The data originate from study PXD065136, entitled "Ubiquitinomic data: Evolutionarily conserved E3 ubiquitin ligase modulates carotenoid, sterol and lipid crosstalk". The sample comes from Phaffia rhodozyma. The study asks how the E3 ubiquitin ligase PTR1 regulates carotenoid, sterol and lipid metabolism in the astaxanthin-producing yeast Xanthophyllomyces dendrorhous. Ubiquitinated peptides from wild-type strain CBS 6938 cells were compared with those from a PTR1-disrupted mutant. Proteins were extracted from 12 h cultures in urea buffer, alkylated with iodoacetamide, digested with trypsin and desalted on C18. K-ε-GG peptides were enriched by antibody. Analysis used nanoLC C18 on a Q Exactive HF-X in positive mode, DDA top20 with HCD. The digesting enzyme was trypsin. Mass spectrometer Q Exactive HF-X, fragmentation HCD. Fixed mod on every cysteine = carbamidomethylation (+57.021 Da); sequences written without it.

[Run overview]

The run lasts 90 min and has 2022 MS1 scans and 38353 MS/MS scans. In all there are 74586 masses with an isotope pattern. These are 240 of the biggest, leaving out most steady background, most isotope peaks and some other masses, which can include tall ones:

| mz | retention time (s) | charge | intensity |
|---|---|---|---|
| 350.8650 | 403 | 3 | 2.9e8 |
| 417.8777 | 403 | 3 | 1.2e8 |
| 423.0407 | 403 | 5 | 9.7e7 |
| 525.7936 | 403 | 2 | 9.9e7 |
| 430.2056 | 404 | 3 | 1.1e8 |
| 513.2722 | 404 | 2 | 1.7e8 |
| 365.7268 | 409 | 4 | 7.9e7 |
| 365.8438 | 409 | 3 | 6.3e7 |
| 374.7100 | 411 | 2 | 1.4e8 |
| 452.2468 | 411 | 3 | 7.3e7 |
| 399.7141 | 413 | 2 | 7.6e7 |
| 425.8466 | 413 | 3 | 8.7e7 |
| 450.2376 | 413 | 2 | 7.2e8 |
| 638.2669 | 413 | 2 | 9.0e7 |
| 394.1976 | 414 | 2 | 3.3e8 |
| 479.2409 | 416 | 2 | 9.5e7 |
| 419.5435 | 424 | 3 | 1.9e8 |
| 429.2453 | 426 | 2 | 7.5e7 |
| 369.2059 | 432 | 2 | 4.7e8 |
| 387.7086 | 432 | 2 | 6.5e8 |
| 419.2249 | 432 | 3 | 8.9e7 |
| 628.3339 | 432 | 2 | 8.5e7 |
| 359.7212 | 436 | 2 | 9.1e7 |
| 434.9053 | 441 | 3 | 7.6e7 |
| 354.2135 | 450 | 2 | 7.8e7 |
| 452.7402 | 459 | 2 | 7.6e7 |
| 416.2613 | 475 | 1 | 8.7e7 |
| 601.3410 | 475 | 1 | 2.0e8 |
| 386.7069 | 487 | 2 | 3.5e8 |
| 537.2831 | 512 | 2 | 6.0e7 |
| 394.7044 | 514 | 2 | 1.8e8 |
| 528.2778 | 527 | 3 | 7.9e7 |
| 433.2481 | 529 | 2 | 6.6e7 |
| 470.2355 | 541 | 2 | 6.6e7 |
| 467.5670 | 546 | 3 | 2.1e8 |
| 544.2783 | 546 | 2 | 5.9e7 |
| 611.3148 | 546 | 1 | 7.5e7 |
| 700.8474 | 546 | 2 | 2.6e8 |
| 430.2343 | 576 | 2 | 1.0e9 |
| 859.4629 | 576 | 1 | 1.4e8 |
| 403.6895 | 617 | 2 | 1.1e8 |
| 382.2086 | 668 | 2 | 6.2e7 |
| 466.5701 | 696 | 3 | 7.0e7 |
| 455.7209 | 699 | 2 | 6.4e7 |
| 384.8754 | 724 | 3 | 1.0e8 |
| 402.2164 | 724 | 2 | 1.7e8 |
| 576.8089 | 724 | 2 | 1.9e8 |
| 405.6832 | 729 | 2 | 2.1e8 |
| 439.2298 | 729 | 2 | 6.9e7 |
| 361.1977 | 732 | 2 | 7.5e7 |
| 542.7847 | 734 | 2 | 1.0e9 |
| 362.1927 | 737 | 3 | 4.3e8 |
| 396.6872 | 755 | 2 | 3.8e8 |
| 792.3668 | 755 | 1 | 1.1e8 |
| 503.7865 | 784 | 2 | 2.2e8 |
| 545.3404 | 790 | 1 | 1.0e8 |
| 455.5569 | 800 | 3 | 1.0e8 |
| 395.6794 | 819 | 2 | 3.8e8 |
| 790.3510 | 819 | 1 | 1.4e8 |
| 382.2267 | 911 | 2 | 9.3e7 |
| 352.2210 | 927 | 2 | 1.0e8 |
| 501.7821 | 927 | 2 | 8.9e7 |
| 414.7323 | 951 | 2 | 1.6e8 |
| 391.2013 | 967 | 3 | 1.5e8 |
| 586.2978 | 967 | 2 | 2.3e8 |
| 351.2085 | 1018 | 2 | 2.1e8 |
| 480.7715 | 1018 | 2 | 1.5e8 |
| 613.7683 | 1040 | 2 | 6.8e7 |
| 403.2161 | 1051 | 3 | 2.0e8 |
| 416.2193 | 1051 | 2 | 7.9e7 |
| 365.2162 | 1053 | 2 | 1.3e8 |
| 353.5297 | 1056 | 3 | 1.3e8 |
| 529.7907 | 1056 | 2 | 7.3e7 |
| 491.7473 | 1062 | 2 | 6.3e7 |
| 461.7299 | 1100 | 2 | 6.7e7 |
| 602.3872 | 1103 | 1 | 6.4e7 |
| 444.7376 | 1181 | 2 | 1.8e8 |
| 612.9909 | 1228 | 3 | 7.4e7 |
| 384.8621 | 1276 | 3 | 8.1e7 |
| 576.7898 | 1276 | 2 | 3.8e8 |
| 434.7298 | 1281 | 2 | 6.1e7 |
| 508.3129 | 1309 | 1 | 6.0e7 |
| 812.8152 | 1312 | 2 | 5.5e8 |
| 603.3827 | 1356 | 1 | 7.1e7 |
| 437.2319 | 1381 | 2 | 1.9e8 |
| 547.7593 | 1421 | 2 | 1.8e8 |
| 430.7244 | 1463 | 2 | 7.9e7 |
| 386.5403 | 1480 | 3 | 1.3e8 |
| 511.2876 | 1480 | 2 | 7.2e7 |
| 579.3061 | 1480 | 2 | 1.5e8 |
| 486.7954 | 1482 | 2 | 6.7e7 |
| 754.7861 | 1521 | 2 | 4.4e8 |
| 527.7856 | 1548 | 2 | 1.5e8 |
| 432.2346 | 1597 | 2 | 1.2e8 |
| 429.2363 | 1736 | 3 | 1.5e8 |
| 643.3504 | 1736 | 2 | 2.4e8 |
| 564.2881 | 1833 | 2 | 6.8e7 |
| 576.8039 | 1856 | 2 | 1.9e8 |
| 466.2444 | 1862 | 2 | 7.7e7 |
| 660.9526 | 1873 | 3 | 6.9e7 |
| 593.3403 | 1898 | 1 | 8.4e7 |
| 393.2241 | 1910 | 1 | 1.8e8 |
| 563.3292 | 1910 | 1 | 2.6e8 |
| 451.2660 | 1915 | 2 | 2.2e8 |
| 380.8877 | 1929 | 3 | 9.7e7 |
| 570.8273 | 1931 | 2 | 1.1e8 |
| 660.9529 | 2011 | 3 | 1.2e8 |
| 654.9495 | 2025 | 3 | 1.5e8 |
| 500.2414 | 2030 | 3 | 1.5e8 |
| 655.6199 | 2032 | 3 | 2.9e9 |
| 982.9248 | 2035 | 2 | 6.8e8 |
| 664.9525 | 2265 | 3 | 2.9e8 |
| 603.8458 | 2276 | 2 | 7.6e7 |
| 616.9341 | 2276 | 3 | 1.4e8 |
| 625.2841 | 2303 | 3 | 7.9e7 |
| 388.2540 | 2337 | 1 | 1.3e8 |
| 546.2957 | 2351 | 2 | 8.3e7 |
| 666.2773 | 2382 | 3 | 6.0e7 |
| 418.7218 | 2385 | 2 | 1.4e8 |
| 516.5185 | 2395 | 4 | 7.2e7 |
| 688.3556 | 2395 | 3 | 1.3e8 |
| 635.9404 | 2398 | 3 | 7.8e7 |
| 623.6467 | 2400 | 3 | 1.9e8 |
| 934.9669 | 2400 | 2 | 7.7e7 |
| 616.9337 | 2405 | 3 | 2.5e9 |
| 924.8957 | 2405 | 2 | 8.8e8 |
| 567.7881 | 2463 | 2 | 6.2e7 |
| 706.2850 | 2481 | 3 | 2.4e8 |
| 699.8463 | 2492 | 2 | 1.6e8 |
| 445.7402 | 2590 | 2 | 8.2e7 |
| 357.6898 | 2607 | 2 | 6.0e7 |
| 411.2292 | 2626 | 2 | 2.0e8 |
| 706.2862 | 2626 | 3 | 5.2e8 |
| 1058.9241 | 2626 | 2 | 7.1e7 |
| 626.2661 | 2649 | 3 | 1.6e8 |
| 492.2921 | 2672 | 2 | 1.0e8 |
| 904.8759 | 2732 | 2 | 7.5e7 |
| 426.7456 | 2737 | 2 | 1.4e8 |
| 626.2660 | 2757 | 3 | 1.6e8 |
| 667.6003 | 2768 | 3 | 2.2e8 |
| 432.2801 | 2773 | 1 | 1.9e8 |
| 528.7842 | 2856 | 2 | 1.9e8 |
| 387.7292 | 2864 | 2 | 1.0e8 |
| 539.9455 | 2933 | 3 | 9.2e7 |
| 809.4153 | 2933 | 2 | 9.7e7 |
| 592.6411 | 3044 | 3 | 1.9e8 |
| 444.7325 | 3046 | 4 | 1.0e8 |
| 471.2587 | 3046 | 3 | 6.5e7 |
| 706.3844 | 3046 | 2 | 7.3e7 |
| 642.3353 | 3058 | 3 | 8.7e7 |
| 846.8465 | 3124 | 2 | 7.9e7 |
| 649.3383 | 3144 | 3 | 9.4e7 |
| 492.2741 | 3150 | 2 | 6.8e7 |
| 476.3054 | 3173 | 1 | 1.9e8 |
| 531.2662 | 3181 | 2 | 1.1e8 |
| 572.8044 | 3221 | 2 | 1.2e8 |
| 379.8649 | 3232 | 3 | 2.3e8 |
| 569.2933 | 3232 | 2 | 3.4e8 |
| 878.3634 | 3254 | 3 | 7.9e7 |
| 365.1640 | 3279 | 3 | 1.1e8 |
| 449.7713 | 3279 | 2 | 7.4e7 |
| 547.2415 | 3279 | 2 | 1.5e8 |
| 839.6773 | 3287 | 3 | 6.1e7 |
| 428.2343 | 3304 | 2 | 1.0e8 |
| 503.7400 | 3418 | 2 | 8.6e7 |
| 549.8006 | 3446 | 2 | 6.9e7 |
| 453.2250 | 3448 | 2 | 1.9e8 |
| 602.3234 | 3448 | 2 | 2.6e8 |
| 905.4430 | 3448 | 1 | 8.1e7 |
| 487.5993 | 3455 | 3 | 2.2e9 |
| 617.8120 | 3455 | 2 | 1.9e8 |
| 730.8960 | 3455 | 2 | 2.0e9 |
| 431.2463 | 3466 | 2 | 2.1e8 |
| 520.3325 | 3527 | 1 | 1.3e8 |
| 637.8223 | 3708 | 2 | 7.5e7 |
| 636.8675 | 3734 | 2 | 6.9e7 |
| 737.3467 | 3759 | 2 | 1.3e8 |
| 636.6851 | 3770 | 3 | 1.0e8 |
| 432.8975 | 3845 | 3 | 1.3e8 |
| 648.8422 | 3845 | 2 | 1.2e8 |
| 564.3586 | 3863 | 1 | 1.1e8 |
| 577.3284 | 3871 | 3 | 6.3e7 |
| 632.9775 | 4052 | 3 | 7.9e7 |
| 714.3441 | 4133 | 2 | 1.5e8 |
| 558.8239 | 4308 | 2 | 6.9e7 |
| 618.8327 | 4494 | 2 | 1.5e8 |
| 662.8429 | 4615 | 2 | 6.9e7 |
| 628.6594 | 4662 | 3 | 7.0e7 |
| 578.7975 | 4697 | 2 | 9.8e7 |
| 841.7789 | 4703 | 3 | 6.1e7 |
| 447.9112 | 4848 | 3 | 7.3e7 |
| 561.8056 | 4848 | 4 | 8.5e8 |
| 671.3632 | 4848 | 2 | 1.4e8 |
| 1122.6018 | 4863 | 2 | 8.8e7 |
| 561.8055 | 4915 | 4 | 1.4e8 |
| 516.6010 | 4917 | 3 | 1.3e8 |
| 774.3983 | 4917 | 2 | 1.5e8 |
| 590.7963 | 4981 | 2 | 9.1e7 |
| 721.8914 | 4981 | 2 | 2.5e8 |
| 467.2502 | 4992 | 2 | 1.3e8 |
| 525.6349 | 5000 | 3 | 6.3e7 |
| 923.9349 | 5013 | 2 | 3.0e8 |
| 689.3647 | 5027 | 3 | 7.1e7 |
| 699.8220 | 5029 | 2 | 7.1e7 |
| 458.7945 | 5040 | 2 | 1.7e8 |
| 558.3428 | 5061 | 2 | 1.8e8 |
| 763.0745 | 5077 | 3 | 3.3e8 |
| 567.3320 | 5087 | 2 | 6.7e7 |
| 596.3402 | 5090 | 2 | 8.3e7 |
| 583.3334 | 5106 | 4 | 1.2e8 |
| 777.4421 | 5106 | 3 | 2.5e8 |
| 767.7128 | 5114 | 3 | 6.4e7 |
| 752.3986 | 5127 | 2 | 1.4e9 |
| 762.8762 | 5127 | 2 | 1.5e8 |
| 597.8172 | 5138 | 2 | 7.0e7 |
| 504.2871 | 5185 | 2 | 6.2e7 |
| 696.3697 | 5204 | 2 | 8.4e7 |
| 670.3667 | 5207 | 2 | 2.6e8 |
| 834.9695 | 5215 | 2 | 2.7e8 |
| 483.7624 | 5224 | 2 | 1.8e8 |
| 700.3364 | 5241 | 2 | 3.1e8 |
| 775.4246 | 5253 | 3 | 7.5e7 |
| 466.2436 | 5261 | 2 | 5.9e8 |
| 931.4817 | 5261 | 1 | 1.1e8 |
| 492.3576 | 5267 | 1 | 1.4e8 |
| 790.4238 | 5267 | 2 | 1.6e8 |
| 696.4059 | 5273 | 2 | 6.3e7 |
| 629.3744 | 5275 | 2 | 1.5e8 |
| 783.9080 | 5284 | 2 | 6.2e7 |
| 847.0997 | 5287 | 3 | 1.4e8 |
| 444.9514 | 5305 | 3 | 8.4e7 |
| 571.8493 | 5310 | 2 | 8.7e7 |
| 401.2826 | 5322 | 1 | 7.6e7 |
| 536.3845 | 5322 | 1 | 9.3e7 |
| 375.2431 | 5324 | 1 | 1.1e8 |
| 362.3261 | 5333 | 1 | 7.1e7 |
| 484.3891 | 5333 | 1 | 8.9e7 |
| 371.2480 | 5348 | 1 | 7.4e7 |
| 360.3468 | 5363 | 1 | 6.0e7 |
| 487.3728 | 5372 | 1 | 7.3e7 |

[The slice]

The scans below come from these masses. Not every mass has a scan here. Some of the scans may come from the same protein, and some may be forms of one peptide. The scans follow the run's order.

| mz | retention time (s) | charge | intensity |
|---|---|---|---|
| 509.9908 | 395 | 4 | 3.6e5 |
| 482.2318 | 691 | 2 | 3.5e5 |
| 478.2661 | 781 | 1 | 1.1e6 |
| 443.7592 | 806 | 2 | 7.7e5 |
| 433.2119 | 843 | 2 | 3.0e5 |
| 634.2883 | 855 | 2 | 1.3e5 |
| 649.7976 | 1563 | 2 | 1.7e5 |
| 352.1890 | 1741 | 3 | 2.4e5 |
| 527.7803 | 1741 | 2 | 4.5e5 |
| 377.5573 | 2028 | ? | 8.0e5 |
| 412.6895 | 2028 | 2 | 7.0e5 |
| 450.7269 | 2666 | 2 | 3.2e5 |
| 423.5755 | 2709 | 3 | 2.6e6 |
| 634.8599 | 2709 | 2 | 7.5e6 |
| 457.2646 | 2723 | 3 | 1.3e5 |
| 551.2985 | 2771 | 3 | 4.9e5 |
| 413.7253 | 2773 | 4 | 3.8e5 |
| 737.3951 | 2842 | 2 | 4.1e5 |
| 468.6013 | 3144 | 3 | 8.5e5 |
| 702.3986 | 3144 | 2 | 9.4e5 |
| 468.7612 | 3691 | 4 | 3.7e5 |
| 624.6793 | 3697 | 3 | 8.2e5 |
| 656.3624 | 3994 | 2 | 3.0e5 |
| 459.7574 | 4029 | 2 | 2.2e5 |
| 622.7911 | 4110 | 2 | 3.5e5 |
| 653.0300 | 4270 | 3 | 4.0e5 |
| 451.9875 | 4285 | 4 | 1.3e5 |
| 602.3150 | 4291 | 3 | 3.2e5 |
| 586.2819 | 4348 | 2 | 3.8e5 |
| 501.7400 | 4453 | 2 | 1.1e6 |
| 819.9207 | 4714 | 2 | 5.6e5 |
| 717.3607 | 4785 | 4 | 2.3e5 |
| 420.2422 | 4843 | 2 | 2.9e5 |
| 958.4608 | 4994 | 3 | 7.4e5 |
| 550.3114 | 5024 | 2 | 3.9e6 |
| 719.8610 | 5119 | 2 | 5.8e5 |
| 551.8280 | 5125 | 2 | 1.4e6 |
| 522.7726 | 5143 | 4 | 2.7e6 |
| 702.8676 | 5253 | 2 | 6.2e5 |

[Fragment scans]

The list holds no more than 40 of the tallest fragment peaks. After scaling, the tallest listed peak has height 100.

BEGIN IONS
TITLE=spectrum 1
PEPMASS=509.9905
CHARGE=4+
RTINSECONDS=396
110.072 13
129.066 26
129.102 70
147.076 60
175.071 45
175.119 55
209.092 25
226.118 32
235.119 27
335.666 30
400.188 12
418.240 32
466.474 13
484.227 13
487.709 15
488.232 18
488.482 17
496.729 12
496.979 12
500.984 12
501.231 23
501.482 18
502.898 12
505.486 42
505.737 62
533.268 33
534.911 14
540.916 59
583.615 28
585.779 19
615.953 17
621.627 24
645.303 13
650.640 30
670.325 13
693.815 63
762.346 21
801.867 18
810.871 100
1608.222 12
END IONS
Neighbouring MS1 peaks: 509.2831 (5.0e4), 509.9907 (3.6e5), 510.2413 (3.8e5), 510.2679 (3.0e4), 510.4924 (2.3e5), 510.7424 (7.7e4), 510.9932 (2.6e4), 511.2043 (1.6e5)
Call: SSNKPHSEK(gg)EEHDKDR
How sure: confident
Source protein: Vacuolar assembly/sorting protein VPS9 (A0A0F7SLH5, Phaffia rhodozyma)
Assignments: y1 175.119; y3 418.240; y4 533.268; y5 670.325; y5++ 335.666; y6++ 400.188; y8++ 585.779; y10++ 693.815; y11++ 762.346; y12++ 810.871; y12+++ 540.916; y13+++ 583.615; y14+++ 621.627; y14++++ 466.474; y15+++ 650.640; y15++++ 488.232; b2 175.071; y12-H2O++ 801.867; a2 147.076; prec-H2O++++ 505.486; prec-NH3++++ 505.737; int(PH) 235.119; int(EK(gg)E) 501.231; imm H 110.072; y15++++ 13C 488.482

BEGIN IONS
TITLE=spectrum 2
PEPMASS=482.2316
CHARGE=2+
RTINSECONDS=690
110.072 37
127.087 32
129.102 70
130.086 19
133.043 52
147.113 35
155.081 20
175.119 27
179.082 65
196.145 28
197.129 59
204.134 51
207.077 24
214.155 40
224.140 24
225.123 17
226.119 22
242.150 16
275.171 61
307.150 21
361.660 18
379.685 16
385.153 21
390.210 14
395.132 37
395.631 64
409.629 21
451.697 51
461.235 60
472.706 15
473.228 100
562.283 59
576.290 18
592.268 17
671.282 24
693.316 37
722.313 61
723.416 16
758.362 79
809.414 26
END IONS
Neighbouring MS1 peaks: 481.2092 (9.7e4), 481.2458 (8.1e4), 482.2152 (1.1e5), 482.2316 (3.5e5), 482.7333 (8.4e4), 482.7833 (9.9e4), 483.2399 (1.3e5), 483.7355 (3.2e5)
Call: QLCTGEAGK
How sure: confident
Source protein: Peptidyl-prolyl cis-trans isomerase D (A0A0F7SIT2, Phaffia rhodozyma)
Assignments: y1 147.113; y2 204.134; y3 275.171; y5 461.235; y6 562.283; y7 722.313; y7++ 361.660; b2 242.150; y1-H2O 129.102; y1-NH3 130.086; b2-H2O 224.140; b2-NH3 225.123; b3-NH3 385.153; b6-H2O 671.282; a2 214.155; prec-H2O++ 473.228; imm C(cam) 133.043

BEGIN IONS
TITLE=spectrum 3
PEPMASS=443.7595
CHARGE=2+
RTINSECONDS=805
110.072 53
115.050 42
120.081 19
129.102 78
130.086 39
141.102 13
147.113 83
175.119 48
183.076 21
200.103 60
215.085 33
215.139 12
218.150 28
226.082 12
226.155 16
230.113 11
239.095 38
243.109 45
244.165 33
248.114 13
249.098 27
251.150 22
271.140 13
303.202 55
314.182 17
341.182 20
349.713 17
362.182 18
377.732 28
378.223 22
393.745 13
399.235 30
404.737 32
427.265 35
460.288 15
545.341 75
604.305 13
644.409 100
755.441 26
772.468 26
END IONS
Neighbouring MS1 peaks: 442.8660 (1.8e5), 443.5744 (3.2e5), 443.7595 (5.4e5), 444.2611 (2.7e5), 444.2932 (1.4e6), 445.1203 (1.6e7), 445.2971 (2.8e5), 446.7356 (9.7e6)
Call: NQAIK(gg)AK
How sure: confident
Source protein: GTP-binding protein AARP2 involved in 40S ribosome biogenesis (A0A0F7SK15, Phaffia rhodozyma)
Assignments: y1 147.113; y2 218.150; y3 460.288; y5 644.409; y6 772.468; b2 243.109; y1-H2O 129.102; y1-NH3 130.086; y6-NH3 755.441; y6-NH3++ 378.223; b2-NH3 226.082; int(AIK(gg)) 427.265

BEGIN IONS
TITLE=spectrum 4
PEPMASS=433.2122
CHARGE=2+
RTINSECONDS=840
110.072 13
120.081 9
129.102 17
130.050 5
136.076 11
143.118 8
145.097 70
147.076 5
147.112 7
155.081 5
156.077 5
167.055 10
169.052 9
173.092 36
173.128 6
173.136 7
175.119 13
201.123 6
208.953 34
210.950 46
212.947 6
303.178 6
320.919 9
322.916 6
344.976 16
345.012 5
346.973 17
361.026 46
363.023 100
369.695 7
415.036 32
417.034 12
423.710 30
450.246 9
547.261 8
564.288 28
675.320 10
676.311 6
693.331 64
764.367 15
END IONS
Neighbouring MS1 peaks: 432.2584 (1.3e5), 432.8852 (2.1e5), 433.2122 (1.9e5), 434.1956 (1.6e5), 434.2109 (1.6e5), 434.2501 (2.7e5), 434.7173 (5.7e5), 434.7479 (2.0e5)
Call: TAENFRQ
How sure: confident
Source protein: Peptidyl-prolyl cis-trans isomerase D (A0A0F7SIT2, Phaffia rhodozyma)
Assignments: y1 147.076; y2 303.178; y3 450.246; y4 564.288; y5 693.331; y6 764.367; b2 173.092; y1-NH3 130.050; y4-NH3 547.261; y5-H2O 675.320; y5-NH3 676.311; b2-H2O 155.081; a2 145.097; imm F 120.081

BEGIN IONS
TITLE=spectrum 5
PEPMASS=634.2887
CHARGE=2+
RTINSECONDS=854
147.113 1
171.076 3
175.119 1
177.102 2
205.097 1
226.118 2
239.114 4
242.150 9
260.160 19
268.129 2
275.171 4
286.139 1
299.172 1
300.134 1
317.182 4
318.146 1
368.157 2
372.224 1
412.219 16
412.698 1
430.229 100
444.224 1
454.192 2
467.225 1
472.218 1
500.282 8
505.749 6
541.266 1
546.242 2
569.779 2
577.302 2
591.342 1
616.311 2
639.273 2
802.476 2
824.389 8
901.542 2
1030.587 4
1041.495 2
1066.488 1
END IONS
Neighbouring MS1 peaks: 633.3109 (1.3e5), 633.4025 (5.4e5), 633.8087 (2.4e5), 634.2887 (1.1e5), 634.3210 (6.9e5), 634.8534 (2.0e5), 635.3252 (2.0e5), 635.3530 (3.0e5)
Call: SNGGGAPTSNYSR
How sure: probable
Source protein: peptidylprolyl isomerase (A0A0F7SW17, Phaffia rhodozyma)
Assignments: y1 175.119; y7 824.389; y7++ 412.698; y11 1066.488

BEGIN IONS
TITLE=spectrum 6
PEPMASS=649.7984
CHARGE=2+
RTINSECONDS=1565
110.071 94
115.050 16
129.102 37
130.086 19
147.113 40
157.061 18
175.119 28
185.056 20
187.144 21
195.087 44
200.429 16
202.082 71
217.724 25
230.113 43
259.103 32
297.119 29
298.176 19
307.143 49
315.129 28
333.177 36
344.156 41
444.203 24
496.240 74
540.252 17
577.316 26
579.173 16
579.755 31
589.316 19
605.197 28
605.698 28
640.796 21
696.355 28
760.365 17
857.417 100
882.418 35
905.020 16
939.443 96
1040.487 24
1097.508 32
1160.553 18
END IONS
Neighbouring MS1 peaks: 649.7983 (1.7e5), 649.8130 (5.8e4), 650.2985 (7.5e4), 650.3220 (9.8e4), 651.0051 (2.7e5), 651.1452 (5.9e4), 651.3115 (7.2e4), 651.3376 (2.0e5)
Call: SNGTGGESIYGEK
How sure: confident
Source protein: Peptidyl-prolyl cis-trans isomerase D (A0A0F7SIT2, Phaffia rhodozyma)
Assignments: y1 147.113; y3 333.177; y4 496.240; y6 696.355; y8 882.418; y9 939.443; y10 1040.487; y11 1097.508; b2 202.082; b3 259.103; y1-H2O 129.102; y1-NH3 130.086; y11-H2O++ 540.252; b2-NH3 185.056; prec-H2O++ 640.796

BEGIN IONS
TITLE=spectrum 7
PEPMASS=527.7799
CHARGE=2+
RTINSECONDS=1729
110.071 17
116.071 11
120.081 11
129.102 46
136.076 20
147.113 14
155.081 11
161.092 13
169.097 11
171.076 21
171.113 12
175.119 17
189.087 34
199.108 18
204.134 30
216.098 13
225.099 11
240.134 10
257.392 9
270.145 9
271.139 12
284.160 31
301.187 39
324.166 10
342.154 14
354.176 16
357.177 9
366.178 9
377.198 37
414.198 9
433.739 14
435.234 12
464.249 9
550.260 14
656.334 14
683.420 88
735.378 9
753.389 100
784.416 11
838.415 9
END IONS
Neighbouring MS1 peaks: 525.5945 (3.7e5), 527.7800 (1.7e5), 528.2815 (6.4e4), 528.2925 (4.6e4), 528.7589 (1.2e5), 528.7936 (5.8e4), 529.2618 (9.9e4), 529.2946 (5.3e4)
Call: TSLPSHLDGK
How sure: confident
Source protein: Peptidyl-prolyl cis-trans isomerase D (A0A0F7SIT2, Phaffia rhodozyma)
Assignments: y1 147.113; y2 204.134; y6 656.334; y7 753.389; y7++ 377.198; y8++ 433.739; b2 189.087; y1-H2O 129.102; y7-H2O 735.378; b2-H2O 171.076; b3-H2O 284.160; a2 161.092; int(SH) 225.099; int(HLD) 366.178; int(LPSH) 435.234; int(PSHLD) 550.260; imm H 110.071

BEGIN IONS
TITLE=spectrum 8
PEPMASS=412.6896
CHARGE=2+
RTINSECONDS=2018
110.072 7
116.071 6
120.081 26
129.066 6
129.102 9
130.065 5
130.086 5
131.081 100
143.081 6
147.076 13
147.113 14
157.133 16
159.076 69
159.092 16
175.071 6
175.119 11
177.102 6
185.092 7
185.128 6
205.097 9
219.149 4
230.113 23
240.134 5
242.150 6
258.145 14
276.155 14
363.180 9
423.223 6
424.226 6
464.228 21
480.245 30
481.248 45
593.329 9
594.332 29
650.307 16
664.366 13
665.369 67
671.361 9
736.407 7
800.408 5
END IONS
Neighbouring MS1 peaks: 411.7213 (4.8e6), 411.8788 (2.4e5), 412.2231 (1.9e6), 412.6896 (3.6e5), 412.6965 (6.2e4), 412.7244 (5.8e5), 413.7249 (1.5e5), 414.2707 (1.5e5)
Call: SSWTGMR
How sure: probable
Source protein: GTP-binding protein AARP2 involved in 40S ribosome biogenesis (A0A0F7SK15, Phaffia rhodozyma)
Assignments: y1 175.119; y3 363.180; y4 464.228; y5 650.307; b2 175.071; a2 147.076; imm W 159.092

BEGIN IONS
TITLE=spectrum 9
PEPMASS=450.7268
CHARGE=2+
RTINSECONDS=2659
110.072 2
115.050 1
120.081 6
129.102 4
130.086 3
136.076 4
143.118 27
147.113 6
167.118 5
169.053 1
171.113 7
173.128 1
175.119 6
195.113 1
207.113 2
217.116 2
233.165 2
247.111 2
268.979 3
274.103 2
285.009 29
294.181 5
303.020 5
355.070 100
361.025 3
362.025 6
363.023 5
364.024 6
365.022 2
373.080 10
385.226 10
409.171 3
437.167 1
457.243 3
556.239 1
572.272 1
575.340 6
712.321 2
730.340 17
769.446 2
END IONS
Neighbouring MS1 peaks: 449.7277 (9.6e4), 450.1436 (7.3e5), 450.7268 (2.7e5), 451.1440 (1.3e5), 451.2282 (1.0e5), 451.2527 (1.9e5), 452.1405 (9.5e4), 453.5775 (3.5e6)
Call: AVGTDYFK
How sure: confident
Source protein: Peptidyl-prolyl cis-trans isomerase D (A0A0F7SIT2, Phaffia rhodozyma)
Assignments: y1 147.113; y2 294.181; y3 457.243; y4 572.272; y6 730.340; b2 171.113; y1-H2O 129.102; y1-NH3 130.086; a2 143.118; int(GTD) 274.103; int(GTDY) 437.167; imm F 120.081; imm Y 136.076

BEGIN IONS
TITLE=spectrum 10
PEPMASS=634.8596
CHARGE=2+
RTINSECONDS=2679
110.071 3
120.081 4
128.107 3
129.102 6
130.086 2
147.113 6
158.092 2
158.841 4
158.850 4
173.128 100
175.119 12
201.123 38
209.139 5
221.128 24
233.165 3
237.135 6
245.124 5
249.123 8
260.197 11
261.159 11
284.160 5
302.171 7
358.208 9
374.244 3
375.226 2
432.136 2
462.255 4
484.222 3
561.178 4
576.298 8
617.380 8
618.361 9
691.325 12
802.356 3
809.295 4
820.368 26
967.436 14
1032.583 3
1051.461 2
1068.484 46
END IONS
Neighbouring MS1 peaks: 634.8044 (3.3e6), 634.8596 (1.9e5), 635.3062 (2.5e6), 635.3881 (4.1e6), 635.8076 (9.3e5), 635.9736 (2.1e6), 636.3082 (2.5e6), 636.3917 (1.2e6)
Call: HVVFGQVIQNK
How sure: probable
Source protein: Peptidyl-prolyl cis-trans isomerase D (A0A0F7SIT2, Phaffia rhodozyma)
Assignments: y1 147.113; y2 261.159; y9 1032.583; b2 237.135; y1-H2O 129.102; y1-NH3 130.086; a2 209.139; imm H 110.071; imm F 120.081
Further peaks fit a co-eluting peptide: TVTFEDNSDIK (2+, m/z 634.80): b2 201.123; y2 260.197; b3 302.171; y3 375.226; y4 462.255; y5 576.298; y6 691.325; y7 820.368; y8 967.436; y9 1068.484

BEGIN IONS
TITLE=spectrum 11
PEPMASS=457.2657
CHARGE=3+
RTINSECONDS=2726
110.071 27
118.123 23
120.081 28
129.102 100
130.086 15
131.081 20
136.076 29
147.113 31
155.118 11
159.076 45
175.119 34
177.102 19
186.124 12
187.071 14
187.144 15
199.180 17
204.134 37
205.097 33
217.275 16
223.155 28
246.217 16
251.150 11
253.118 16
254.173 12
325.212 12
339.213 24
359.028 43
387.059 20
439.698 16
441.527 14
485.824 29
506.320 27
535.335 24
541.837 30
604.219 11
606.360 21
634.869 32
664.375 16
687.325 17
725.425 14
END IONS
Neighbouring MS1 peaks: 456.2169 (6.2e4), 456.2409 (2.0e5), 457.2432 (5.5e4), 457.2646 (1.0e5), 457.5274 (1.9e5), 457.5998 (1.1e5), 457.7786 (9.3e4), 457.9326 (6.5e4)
Call: TGEAVTRPLGAIGK
How sure: probable
Source protein: Vacuolar assembly/sorting protein VPS9 (A0A0F7SLH5, Phaffia rhodozyma)
Assignments: y1 147.113; y2 204.134; y10++ 506.320; y11++ 541.837; y12++ 606.360; y13++ 634.869; b2 159.076; y1-H2O 129.102; y1-NH3 130.086; y2-H2O 186.124; a2 131.081

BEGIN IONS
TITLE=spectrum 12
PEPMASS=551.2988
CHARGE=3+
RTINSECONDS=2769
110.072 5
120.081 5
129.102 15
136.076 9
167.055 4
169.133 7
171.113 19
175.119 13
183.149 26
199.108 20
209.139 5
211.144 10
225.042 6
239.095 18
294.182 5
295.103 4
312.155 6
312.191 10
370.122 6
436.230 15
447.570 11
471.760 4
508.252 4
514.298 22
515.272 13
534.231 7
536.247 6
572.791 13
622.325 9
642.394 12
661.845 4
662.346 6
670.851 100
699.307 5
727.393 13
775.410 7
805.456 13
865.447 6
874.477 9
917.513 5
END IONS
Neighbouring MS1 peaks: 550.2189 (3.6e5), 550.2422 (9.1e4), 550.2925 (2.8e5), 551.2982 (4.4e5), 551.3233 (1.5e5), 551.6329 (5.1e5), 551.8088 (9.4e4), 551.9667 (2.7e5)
Call: TPLPVDSHYKPIER
How sure: confident
Source protein: GTP-binding protein AARP2 involved in 40S ribosome biogenesis (A0A0F7SK15, Phaffia rhodozyma)
Assignments: y1 175.119; y4 514.298; y5 642.394; y6 805.456; y7++ 471.760; y8++ 515.272; y9++ 572.791; y10++ 622.325; y11++ 670.851; y11+++ 447.570; y12++ 727.393; b2 199.108; b3 312.191; y11-H2O++ 661.845; b3-H2O 294.182; a2 171.113; int(PL-CO) 183.149; int(PL) 211.144; int(PVD) 312.155; int(PVDSH) 536.247; int(PVDSHY) 699.307; imm H 110.072; imm Y 136.076; y11-H2O++ 13C 662.346

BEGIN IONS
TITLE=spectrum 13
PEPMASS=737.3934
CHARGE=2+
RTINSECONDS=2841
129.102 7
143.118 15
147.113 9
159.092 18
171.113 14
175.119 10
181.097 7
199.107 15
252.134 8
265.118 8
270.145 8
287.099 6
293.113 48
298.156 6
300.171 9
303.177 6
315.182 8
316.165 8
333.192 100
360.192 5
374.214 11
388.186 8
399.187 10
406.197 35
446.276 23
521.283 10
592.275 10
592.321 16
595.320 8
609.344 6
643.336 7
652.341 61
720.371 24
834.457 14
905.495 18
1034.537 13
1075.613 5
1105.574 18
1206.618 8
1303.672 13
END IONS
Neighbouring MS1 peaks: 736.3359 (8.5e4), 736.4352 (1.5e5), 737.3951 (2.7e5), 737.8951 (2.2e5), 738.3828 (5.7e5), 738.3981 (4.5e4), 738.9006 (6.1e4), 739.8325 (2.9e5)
Call: AVPTAEAK(gg)AFAQR
How sure: confident
Source protein: Ras family protein (A0A0F7SKQ3, Phaffia rhodozyma)
Assignments: y1 175.119; y2 303.177; y3 374.214; y4 521.283; y5 592.321; y6 834.457; y7 905.495; y8 1034.537; y9 1105.574; y10 1206.618; y11 1303.672; y11++ 652.341; b2 171.113; y11-H2O++ 643.336; a2 143.118; int(PTA-H2O) 252.134; int(PTA) 270.145; int(PTAE) 399.187

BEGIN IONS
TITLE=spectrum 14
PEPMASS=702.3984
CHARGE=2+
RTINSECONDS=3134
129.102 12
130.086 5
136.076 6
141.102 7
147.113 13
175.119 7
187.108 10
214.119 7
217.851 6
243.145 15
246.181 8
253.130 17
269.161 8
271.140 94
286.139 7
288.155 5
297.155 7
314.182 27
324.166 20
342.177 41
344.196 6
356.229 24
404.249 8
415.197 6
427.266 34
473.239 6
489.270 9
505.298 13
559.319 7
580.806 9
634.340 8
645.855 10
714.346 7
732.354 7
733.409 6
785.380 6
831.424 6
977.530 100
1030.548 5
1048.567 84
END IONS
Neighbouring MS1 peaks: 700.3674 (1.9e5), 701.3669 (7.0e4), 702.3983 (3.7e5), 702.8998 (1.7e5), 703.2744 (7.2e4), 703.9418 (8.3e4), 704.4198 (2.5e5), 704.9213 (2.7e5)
Call: IK(gg)APFVETSAVK
How sure: confident
Source protein: Ras family protein (A0A0F7SKQ3, Phaffia rhodozyma)
Assignments: y1 147.113; y2 246.181; y4 404.249; y5 505.298; y6 634.340; y7 733.409; y9 977.530; y9++ 489.270; y10 1048.567; y11++ 645.855; b2 356.229; b3 427.266; y1-H2O 129.102; y1-NH3 130.086; y10-H2O 1030.548; int(K(gg)A) 314.182; int(PFV) 344.196; int(PFVE) 473.239

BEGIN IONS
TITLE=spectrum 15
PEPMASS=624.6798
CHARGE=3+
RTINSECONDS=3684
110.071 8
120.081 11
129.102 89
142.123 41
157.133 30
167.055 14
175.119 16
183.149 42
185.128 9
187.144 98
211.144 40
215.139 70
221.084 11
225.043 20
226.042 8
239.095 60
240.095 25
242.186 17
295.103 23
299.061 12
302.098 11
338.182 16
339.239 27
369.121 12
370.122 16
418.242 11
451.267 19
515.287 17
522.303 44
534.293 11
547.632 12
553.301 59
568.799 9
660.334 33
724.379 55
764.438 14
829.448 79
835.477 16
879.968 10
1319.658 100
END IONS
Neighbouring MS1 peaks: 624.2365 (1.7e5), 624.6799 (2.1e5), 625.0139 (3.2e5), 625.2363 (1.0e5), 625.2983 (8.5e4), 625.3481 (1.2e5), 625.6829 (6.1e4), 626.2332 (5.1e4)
Call: ITPLKPEEEAK(gg)ALYR
How sure: confident
Source protein: Peptidyl-prolyl cis-trans isomerase D (A0A0F7SIT2, Phaffia rhodozyma)
Assignments: y1 175.119; y2 338.182; y3 451.267; y4 522.303; y5 764.438; y6 835.477; y6++ 418.242; y10 1319.658; y10++ 660.334; y11++ 724.379; y13++ 829.448; y13+++ 553.301; y14++ 879.968; b2 215.139; a2 187.144; int(AL-CO) 157.133; int(PL-CO) 183.149; int(AL) 185.128; int(PL) 211.144; int(LK) 242.186; int(PLK) 339.239

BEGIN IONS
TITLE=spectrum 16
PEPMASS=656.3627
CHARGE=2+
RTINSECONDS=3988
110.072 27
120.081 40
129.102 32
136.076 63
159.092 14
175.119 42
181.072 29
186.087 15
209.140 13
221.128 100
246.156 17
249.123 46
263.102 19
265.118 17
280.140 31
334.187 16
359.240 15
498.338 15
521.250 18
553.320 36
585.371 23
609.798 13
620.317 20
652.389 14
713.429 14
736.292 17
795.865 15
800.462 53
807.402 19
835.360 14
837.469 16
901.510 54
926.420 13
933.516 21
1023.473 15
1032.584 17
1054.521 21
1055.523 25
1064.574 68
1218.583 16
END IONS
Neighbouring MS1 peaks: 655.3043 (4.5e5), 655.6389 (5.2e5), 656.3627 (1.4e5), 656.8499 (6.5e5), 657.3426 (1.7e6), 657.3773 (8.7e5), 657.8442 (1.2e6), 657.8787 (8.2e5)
Call: unknown

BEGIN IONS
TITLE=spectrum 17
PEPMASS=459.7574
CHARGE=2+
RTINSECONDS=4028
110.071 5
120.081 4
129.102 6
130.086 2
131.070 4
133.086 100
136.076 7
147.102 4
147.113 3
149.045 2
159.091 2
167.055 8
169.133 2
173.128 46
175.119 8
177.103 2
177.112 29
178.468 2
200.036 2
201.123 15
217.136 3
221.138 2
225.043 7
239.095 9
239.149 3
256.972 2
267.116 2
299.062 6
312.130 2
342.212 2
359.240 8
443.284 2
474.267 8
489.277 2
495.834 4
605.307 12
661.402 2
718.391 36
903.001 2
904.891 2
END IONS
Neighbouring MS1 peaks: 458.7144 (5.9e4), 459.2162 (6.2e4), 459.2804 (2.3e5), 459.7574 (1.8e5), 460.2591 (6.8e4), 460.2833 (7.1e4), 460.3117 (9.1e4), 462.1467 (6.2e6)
Call: TVLMDALR
How sure: confident
Source protein: Predicted histone tail methylase containing SET domain (A0A0F7SLG4, Phaffia rhodozyma)
Assignments: y1 175.119; y3 359.240; y4 474.267; y5 605.307; y6 718.391; b2 201.123; y3-NH3 342.212; a2 173.128

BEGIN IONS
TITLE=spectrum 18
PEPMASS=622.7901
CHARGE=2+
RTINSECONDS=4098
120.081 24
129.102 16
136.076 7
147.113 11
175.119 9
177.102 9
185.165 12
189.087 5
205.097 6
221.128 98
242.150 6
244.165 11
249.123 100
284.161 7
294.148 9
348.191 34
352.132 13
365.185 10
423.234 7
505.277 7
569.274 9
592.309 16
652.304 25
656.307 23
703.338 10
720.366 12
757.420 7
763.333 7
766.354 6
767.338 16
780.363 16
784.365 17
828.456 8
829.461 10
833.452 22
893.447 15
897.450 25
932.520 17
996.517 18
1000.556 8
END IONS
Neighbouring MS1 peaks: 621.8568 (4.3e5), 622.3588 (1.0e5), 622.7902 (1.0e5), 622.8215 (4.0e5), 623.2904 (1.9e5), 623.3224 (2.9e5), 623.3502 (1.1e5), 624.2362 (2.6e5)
Call: GFM(ox)LQGGDFTR
How sure: confident
Source protein: Peptidyl-prolyl cis-trans isomerase D (A0A0F7SIT2, Phaffia rhodozyma)
Assignments: y1 175.119; y3 423.234; y6 652.304; y7 780.363; y8 893.447; b2 205.097; b3 352.132; y7-NH3 763.333; a2 177.102; imm F 120.081
Further peaks fit a co-eluting peptide: TFVIQSGFAM(ox)K (2+, m/z 622.82): y1 147.113; b2 249.123; y2 294.148; b3 348.191; y3 365.185; y5 569.274; y6 656.307; y7 784.365; y8 897.450; y9 996.517

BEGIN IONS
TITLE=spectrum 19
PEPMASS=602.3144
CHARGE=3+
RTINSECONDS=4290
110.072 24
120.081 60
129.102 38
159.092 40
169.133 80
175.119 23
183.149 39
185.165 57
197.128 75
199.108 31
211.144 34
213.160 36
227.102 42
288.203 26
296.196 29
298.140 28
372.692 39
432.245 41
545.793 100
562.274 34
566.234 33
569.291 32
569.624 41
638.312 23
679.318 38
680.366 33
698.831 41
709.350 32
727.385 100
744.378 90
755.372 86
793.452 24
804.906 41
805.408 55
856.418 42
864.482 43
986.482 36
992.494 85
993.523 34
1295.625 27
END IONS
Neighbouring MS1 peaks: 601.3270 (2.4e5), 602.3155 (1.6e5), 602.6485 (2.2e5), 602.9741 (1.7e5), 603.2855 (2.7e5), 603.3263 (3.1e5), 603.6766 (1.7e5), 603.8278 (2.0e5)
Call: VPVLSWHGHLLSSGCR
How sure: confident
Source protein: Anaphase promoting complex, Cdc20, Cdh1, and Ama1 subunits (A0A0F7SJE5, Phaffia rhodozyma)
Assignments: y1 175.119; y5 566.234; y6 679.318; y9 986.482; y10++ 562.274; y12++ 698.831; y13++ 755.372; y14++ 804.906; y15+++ 569.291; b2 197.128; b3 296.196; a2 169.133; imm H 110.072; imm W 159.092; y15+++ 13C 569.624; y14++ 13C 805.408

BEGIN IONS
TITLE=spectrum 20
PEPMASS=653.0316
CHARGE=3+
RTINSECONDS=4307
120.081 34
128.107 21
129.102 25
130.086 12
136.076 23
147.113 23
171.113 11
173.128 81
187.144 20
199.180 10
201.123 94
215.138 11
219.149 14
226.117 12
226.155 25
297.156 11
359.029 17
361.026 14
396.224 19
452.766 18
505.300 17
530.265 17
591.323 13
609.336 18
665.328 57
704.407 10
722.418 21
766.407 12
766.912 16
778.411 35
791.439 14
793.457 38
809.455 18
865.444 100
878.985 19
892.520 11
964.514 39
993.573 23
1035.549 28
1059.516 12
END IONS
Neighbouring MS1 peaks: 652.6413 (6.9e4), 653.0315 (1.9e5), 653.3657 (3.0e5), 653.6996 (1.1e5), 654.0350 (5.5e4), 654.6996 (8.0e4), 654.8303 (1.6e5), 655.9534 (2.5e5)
Call: VTPKPQASLAVSLCSSALK
How sure: confident
Source protein: Peptidyl-prolyl cis-trans isomerase D (A0A0F7SIT2, Phaffia rhodozyma)
Assignments: y1 147.113; y5 505.300; y6 665.328; y7 778.411; y8 865.444; y9 964.514; y10 1035.549; y15++ 766.407; y17++ 878.985; b2 201.123; b7 722.418; b8 809.455; b10 993.573; y1-H2O 129.102; y1-NH3 130.086; y12-H2O++ 609.336; b7-H2O 704.407; b8-H2O 791.439; b8-H2O++ 396.224; b9-H2O++ 452.766; a2 173.128; int(AV) 171.113; int(PQ) 226.117; int(PK) 226.155; int(PQA) 297.156; y15++ 13C 766.912

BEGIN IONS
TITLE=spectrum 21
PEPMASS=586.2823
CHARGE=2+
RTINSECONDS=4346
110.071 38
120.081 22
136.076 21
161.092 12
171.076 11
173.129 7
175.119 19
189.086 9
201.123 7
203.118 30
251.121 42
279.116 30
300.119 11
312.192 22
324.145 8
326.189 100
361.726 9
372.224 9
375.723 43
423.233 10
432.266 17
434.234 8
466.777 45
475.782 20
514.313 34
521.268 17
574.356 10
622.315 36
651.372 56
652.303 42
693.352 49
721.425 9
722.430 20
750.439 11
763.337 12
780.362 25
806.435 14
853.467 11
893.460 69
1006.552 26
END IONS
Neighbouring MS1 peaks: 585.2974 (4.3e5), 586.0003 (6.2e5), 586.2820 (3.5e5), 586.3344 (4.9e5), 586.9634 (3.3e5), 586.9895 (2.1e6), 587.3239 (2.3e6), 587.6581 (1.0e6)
Compared with scan 18, the neutral mass is about 73.02 Da lighter. The peaks in common include scan 18's y1, y3, y6 and y7. Shifted by that mass: that scan's b3 to 279.116 (b2 here).
Call: FMLQGGDFTR
How sure: confident
Source protein: Peptidyl-prolyl cis-trans isomerase D (A0A0F7SIT2, Phaffia rhodozyma)
Assignments: y1 175.119; y3 423.233; y6 652.303; y7 780.362; b2 279.116; y7-NH3 763.337; a2 251.121; imm F 120.081

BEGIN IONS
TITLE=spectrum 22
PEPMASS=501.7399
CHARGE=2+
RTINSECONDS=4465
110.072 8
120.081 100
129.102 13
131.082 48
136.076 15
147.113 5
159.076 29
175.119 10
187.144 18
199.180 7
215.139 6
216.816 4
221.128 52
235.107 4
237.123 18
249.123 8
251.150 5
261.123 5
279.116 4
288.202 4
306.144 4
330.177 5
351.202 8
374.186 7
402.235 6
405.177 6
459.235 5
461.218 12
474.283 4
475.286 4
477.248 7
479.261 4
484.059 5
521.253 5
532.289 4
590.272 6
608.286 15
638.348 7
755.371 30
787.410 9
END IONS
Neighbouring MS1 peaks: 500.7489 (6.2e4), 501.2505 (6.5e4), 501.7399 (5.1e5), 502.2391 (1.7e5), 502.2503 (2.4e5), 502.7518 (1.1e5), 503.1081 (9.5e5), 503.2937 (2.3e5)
Call: SAFSK(gg)MFA
How sure: probable
Source protein: Peptidyl-prolyl cis-trans isomerase D (A0A0F7SIT2, Phaffia rhodozyma)
Assignments: y2 237.123; b2 159.076; b3 306.144; a2 131.082; int(FSK(gg)-H2O) 459.235; int(SK(gg)M) 461.218; int(FSK(gg)) 477.248; int(K(gg)MF) 521.253; int(FSK(gg)M) 608.286; imm F 120.081

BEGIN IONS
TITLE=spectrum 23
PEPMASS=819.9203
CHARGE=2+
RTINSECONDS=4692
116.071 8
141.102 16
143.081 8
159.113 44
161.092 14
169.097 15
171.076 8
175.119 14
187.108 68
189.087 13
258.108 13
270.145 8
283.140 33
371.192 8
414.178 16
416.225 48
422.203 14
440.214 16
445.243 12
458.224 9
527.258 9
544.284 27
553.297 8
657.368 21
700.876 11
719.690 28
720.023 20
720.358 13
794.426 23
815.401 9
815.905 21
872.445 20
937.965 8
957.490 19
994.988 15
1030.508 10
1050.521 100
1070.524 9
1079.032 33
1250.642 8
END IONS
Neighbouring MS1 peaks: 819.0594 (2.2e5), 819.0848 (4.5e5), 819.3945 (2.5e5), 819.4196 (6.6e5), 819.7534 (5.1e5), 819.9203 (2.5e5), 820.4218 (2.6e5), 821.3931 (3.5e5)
Call: TSSLSIPYVASGSVDR
How sure: probable
Source protein: Protein BIG1 (A0A0F7SST0, Phaffia rhodozyma)
Assignments: y1 175.119; y10 1050.521; b2 189.087; b13 1250.642; b2-H2O 171.076; b3-H2O 258.108; b4-H2O 371.192; b5-H2O 458.224; a2 161.092

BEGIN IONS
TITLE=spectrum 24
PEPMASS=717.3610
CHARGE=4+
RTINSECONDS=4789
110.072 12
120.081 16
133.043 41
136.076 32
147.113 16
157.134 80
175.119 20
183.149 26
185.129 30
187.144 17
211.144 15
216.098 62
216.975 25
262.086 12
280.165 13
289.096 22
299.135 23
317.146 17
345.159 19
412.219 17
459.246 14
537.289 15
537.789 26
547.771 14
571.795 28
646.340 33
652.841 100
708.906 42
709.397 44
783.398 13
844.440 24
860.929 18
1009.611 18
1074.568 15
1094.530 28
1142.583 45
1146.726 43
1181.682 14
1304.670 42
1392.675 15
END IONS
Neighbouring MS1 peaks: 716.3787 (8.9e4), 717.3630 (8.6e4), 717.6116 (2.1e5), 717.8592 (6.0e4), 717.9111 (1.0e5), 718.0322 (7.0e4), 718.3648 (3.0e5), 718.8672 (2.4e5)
Call: ALCTGSEGVSK(gg)TSGIPLSYQGSIFHR
How sure: probable
Source protein: peptidylprolyl isomerase (A0A0F7SW17, Phaffia rhodozyma)
Assignments: y1 175.119; y3 459.246; y7 844.440; y9 1094.530; y9++ 547.771; y11 1304.670; y11++ 652.841; y19++ 1074.568; b2 185.129; b3 345.159; a2 157.134; int(IP-CO) 183.149; int(IP) 211.144; int(CT) 262.086; imm H 110.072; imm F 120.081; imm C(cam) 133.043; imm Y 136.076

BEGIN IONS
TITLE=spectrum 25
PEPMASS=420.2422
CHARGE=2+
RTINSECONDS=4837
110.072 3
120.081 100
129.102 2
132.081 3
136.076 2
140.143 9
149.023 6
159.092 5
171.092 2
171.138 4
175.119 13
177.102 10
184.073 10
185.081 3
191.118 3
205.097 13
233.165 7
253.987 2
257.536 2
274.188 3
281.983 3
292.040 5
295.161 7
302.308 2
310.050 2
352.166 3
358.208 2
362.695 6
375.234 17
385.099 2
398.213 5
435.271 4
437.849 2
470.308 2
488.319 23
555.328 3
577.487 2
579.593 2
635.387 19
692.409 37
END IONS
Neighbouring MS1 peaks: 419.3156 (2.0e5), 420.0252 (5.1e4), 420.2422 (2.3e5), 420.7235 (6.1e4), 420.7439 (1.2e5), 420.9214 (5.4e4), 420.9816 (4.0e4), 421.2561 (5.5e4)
Call: FGFLTVR
How sure: confident
Source protein: GTP-binding protein AARP2 involved in 40S ribosome biogenesis (A0A0F7SK15, Phaffia rhodozyma)
Assignments: y1 175.119; y2 274.188; y3 375.234; y4 488.319; y5 635.387; y6 692.409; b2 205.097; b3 352.166; y3-NH3 358.208; y4-H2O 470.308; a2 177.102; imm F 120.081

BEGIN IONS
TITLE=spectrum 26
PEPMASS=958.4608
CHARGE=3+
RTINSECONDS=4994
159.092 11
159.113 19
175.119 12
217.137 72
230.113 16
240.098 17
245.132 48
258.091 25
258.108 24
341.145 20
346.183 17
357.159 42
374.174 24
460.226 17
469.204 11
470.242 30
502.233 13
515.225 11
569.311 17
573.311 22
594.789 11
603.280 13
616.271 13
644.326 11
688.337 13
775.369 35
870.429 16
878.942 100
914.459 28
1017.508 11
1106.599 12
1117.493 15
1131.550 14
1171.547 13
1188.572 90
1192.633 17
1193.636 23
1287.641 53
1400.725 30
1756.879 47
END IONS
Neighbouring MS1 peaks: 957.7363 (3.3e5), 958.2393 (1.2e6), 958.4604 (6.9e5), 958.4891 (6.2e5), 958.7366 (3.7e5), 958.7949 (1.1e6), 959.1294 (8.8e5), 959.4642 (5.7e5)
Call: MLEQTGAEWAPCVIVGNK(gg)SDLNGNR
How sure: confident
Source protein: Ras family protein (A0A0F7SKQ3, Phaffia rhodozyma)
Assignments: y1 175.119; y3 346.183; y4 460.226; y5 573.311; y6 688.337; y7 775.369; y8 1017.508; y9 1131.550; y10 1188.572; y10++ 594.789; y11 1287.641; y11++ 644.326; y12 1400.725; y15 1756.879; y15++ 878.942; y16++ 914.459; b2 245.132; b3 374.174; b4 502.233; b5 603.280; b10 1117.493; y10-NH3 1171.547; y15-NH3++ 870.429; a2 217.137; int(QT) 230.113; int(EQ-H2O) 240.098; int(PC) 258.091; int(EQ) 258.108; int(PCV) 357.159; int(PCVI) 470.242; int(PCVIV) 569.311; imm W 159.092

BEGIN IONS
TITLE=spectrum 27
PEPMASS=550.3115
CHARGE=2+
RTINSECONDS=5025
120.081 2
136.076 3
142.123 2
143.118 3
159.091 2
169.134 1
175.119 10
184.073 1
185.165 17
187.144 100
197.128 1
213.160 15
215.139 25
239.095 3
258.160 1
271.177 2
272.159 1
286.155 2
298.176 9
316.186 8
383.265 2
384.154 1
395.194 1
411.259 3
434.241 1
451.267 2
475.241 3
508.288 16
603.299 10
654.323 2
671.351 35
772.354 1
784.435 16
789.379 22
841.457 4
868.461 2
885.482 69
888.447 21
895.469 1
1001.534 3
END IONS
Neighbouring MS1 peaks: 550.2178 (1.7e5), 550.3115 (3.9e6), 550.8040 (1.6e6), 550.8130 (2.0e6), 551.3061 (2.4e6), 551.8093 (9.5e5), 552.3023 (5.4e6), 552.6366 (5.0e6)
Call: TITLYGYLR
How sure: confident
Source protein: GTP-binding protein AARP2 involved in 40S ribosome biogenesis (A0A0F7SK15, Phaffia rhodozyma)
Assignments: y1 175.119; y3 451.267; y4 508.288; y5 671.351; y6 784.435; y7 885.482; b2 215.139; b3 316.186; y2-NH3 271.177; y3-NH3 434.241; y5-NH3 654.323; y7-NH3 868.461; b2-H2O 197.128; b3-H2O 298.176; b4-H2O 411.259; a2 187.144; int(YGY) 384.154; imm Y 136.076

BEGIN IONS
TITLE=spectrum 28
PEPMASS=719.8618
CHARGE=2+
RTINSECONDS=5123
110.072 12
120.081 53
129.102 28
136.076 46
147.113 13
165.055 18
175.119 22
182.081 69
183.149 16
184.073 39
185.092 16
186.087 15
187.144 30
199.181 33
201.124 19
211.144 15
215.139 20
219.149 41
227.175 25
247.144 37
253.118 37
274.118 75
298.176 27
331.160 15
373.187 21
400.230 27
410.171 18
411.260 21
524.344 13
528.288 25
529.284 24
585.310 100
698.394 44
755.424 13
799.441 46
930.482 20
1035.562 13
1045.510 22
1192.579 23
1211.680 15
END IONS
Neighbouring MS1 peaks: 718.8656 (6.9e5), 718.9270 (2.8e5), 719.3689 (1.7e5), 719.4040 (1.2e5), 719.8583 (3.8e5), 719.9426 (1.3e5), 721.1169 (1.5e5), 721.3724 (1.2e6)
Call: VFFDMTIGGAPAGR
How sure: confident
Source protein: Peptidyl-prolyl cis-trans isomerase D (A0A0F7SIT2, Phaffia rhodozyma)
Assignments: y1 175.119; y4 400.230; y6 528.288; y7 585.310; y8 698.394; y9 799.441; y10 930.482; y11 1045.510; y12 1192.579; b2 247.144; a2 219.149; int(GGA) 186.087; int(FFD) 410.171; imm F 120.081

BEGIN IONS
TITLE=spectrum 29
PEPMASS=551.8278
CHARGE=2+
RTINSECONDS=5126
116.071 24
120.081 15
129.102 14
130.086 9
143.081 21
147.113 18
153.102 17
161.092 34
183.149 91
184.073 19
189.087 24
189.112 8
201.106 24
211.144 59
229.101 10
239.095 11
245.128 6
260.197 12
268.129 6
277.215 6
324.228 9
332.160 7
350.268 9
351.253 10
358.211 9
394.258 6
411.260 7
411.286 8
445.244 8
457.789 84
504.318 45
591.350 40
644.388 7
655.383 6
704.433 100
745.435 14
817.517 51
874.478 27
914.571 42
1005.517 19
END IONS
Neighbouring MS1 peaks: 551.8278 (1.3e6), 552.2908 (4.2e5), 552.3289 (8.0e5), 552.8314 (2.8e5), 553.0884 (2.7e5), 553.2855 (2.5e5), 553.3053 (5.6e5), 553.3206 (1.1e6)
Call: STPLLSPFLK
How sure: confident
Source protein: Protein BIG1 (A0A0F7SST0, Phaffia rhodozyma)
Assignments: y1 147.113; y2 260.197; y4 504.318; y5 591.350; y6 704.433; y7 817.517; y8 914.571; y8++ 457.789; b2 189.087; y1-H2O 129.102; y1-NH3 130.086; b3-H2O 268.129; a2 161.092; int(PL-CO) 183.149; int(PL) 211.144; int(PF) 245.128; int(PLL) 324.228; int(SPF) 332.160; int(PFL) 358.211; int(PLLS) 411.260; int(LSPF) 445.244; int(PLLSPF) 655.383; imm F 120.081

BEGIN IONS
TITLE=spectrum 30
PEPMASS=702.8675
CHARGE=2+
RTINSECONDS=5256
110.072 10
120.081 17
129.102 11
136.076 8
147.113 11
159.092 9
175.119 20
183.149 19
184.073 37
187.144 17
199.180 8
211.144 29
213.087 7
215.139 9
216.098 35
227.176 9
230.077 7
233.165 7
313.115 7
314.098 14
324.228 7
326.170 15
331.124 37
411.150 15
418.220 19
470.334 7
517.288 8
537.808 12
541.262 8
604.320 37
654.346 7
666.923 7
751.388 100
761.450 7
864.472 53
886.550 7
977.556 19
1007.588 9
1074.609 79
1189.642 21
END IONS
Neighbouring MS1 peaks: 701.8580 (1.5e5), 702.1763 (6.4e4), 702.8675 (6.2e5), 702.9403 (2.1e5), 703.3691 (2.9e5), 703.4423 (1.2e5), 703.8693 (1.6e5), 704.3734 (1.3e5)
Call: TNDPLIFSVGWR
How sure: confident
Source protein: GTP-binding protein AARP2 involved in 40S ribosome biogenesis (A0A0F7SK15, Phaffia rhodozyma)
Assignments: y1 175.119; y3 418.220; y4 517.288; y5 604.320; y6 751.388; y7 864.472; y8 977.556; y9 1074.609; y9++ 537.808; y10 1189.642; b2 216.098; b3 331.124; b5 541.262; b6 654.346; b3-H2O 313.115; b3-NH3 314.098; b4-NH3 411.150; int(PL-CO) 183.149; int(LI-CO) 199.180; int(PL) 211.144; int(DP) 213.087; int(LI) 227.176; int(ND) 230.077; int(PLI) 324.228; int(DPL) 326.170; imm F 120.081; imm W 159.092

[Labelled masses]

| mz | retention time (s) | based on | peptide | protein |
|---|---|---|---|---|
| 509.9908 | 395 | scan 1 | SSNKPHSEK(gg)EEHDKDR | Vacuolar assembly/sorting protein VPS9 (A0A0F7SLH5) |
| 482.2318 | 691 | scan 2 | QLCTGEAGK | Peptidyl-prolyl cis-trans isomerase D (A0A0F7SIT2) |
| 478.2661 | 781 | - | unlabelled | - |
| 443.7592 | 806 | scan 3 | NQAIK(gg)AK | GTP-binding protein AARP2 involved in 40S ribosome biogenesis (A0A0F7SK15) |
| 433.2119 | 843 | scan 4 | TAENFRQ | Peptidyl-prolyl cis-trans isomerase D (A0A0F7SIT2) |
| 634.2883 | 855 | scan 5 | SNGGGAPTSNYSR | peptidylprolyl isomerase (A0A0F7SW17) |
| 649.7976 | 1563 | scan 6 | SNGTGGESIYGEK | Peptidyl-prolyl cis-trans isomerase D (A0A0F7SIT2) |
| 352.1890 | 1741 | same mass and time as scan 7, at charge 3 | TSLPSHLDGK | Peptidyl-prolyl cis-trans isomerase D (A0A0F7SIT2) |
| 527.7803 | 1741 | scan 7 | TSLPSHLDGK | Peptidyl-prolyl cis-trans isomerase D (A0A0F7SIT2) |
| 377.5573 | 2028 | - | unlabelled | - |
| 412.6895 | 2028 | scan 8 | SSWTGMR | GTP-binding protein AARP2 involved in 40S ribosome biogenesis (A0A0F7SK15) |
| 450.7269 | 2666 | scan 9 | AVGTDYFK | Peptidyl-prolyl cis-trans isomerase D (A0A0F7SIT2) |
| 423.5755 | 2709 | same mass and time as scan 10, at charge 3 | HVVFGQVIQNK | Peptidyl-prolyl cis-trans isomerase D (A0A0F7SIT2) |
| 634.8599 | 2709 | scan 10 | HVVFGQVIQNK | Peptidyl-prolyl cis-trans isomerase D (A0A0F7SIT2) |
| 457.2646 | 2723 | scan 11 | TGEAVTRPLGAIGK | Vacuolar assembly/sorting protein VPS9 (A0A0F7SLH5) |
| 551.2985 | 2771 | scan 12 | TPLPVDSHYKPIER | GTP-binding protein AARP2 involved in 40S ribosome biogenesis (A0A0F7SK15) |
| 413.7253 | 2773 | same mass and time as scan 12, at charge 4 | TPLPVDSHYKPIER | GTP-binding protein AARP2 involved in 40S ribosome biogenesis (A0A0F7SK15) |
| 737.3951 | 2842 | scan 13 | AVPTAEAK(gg)AFAQR | Ras family protein (A0A0F7SKQ3) |
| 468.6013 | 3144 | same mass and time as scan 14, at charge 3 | IK(gg)APFVETSAVK | Ras family protein (A0A0F7SKQ3) |
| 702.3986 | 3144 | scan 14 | IK(gg)APFVETSAVK | Ras family protein (A0A0F7SKQ3) |
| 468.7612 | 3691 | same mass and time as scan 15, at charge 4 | ITPLKPEEEAK(gg)ALYR | Peptidyl-prolyl cis-trans isomerase D (A0A0F7SIT2) |
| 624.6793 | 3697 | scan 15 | ITPLKPEEEAK(gg)ALYR | Peptidyl-prolyl cis-trans isomerase D (A0A0F7SIT2) |
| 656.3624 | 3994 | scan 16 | unlabelled | - |
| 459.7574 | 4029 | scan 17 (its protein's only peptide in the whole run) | TVLMDALR | Predicted histone tail methylase containing SET domain (A0A0F7SLG4) (rests on one peptide) |
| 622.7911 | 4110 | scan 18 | GFM(ox)LQGGDFTR | Peptidyl-prolyl cis-trans isomerase D (A0A0F7SIT2) |
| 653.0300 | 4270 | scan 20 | VTPKPQASLAVSLCSSALK | Peptidyl-prolyl cis-trans isomerase D (A0A0F7SIT2) |
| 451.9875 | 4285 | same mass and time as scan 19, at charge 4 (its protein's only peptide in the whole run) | VPVLSWHGHLLSSGCR | Anaphase promoting complex, Cdc20, Cdh1, and Ama1 subunits (A0A0F7SJE5) (rests on one peptide) |
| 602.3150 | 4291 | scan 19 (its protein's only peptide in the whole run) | VPVLSWHGHLLSSGCR | Anaphase promoting complex, Cdc20, Cdh1, and Ama1 subunits (A0A0F7SJE5) (rests on one peptide) |
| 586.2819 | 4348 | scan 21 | FMLQGGDFTR | Peptidyl-prolyl cis-trans isomerase D (A0A0F7SIT2) |
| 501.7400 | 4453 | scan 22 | SAFSK(gg)MFA | Peptidyl-prolyl cis-trans isomerase D (A0A0F7SIT2) |
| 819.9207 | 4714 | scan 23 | TSSLSIPYVASGSVDR | Protein BIG1 (A0A0F7SST0) |
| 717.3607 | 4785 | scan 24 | ALCTGSEGVSK(gg)TSGIPLSYQGSIFHR | peptidylprolyl isomerase (A0A0F7SW17) |
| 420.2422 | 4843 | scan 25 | FGFLTVR | GTP-binding protein AARP2 involved in 40S ribosome biogenesis (A0A0F7SK15) |
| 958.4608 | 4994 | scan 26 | MLEQTGAEWAPCVIVGNK(gg)SDLNGNR | Ras family protein (A0A0F7SKQ3) |
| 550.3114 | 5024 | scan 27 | TITLYGYLR | GTP-binding protein AARP2 involved in 40S ribosome biogenesis (A0A0F7SK15) |
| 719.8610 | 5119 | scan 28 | VFFDMTIGGAPAGR | Peptidyl-prolyl cis-trans isomerase D (A0A0F7SIT2) |
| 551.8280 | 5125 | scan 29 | STPLLSPFLK | Protein BIG1 (A0A0F7SST0) |
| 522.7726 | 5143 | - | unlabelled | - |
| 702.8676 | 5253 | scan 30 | TNDPLIFSVGWR | GTP-binding protein AARP2 involved in 40S ribosome biogenesis (A0A0F7SK15) |

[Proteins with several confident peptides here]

- Scans 1 and 11: 2 peptides of Vacuolar assembly/sorting protein VPS9 (A0A0F7SLH5, Phaffia rhodozyma). These scans cover residues 96-111 and 475-488 of its 712 residues.
- Scans 2, 4, 6, 7, 9, 10, 15, 18, 20, 21, 22 and 28: 12 peptides of Peptidyl-prolyl cis-trans isomerase D (A0A0F7SIT2, Phaffia rhodozyma). These scans cover residues 13-26, 39-53, 74-97, 131-151, 228-235, 286-319 and 370-377 of its 377 residues.
- Scans 3, 8, 12, 25, 27 and 30: 6 peptides of GTP-binding protein AARP2 involved in 40S ribosome biogenesis (A0A0F7SK15, Phaffia rhodozyma). These scans cover residues 272-280, 814-820, 833-844, 1017-1023, 1036-1049 and 1153-1159 of its 1177 residues.
- Scans 5 and 24: 2 peptides of peptidylprolyl isomerase (A0A0F7SW17, Phaffia rhodozyma). These scans cover residues 39-64 and 332-344 of its 504 residues.
- Scans 13, 14 and 26: 3 peptides of Ras family protein (A0A0F7SKQ3, Phaffia rhodozyma). These scans cover residues 105-154 of its 233 residues.
- Scans 23 and 29: 2 peptides of Protein BIG1 (A0A0F7SST0, Phaffia rhodozyma). These scans cover residues 91-116 of its 308 residues.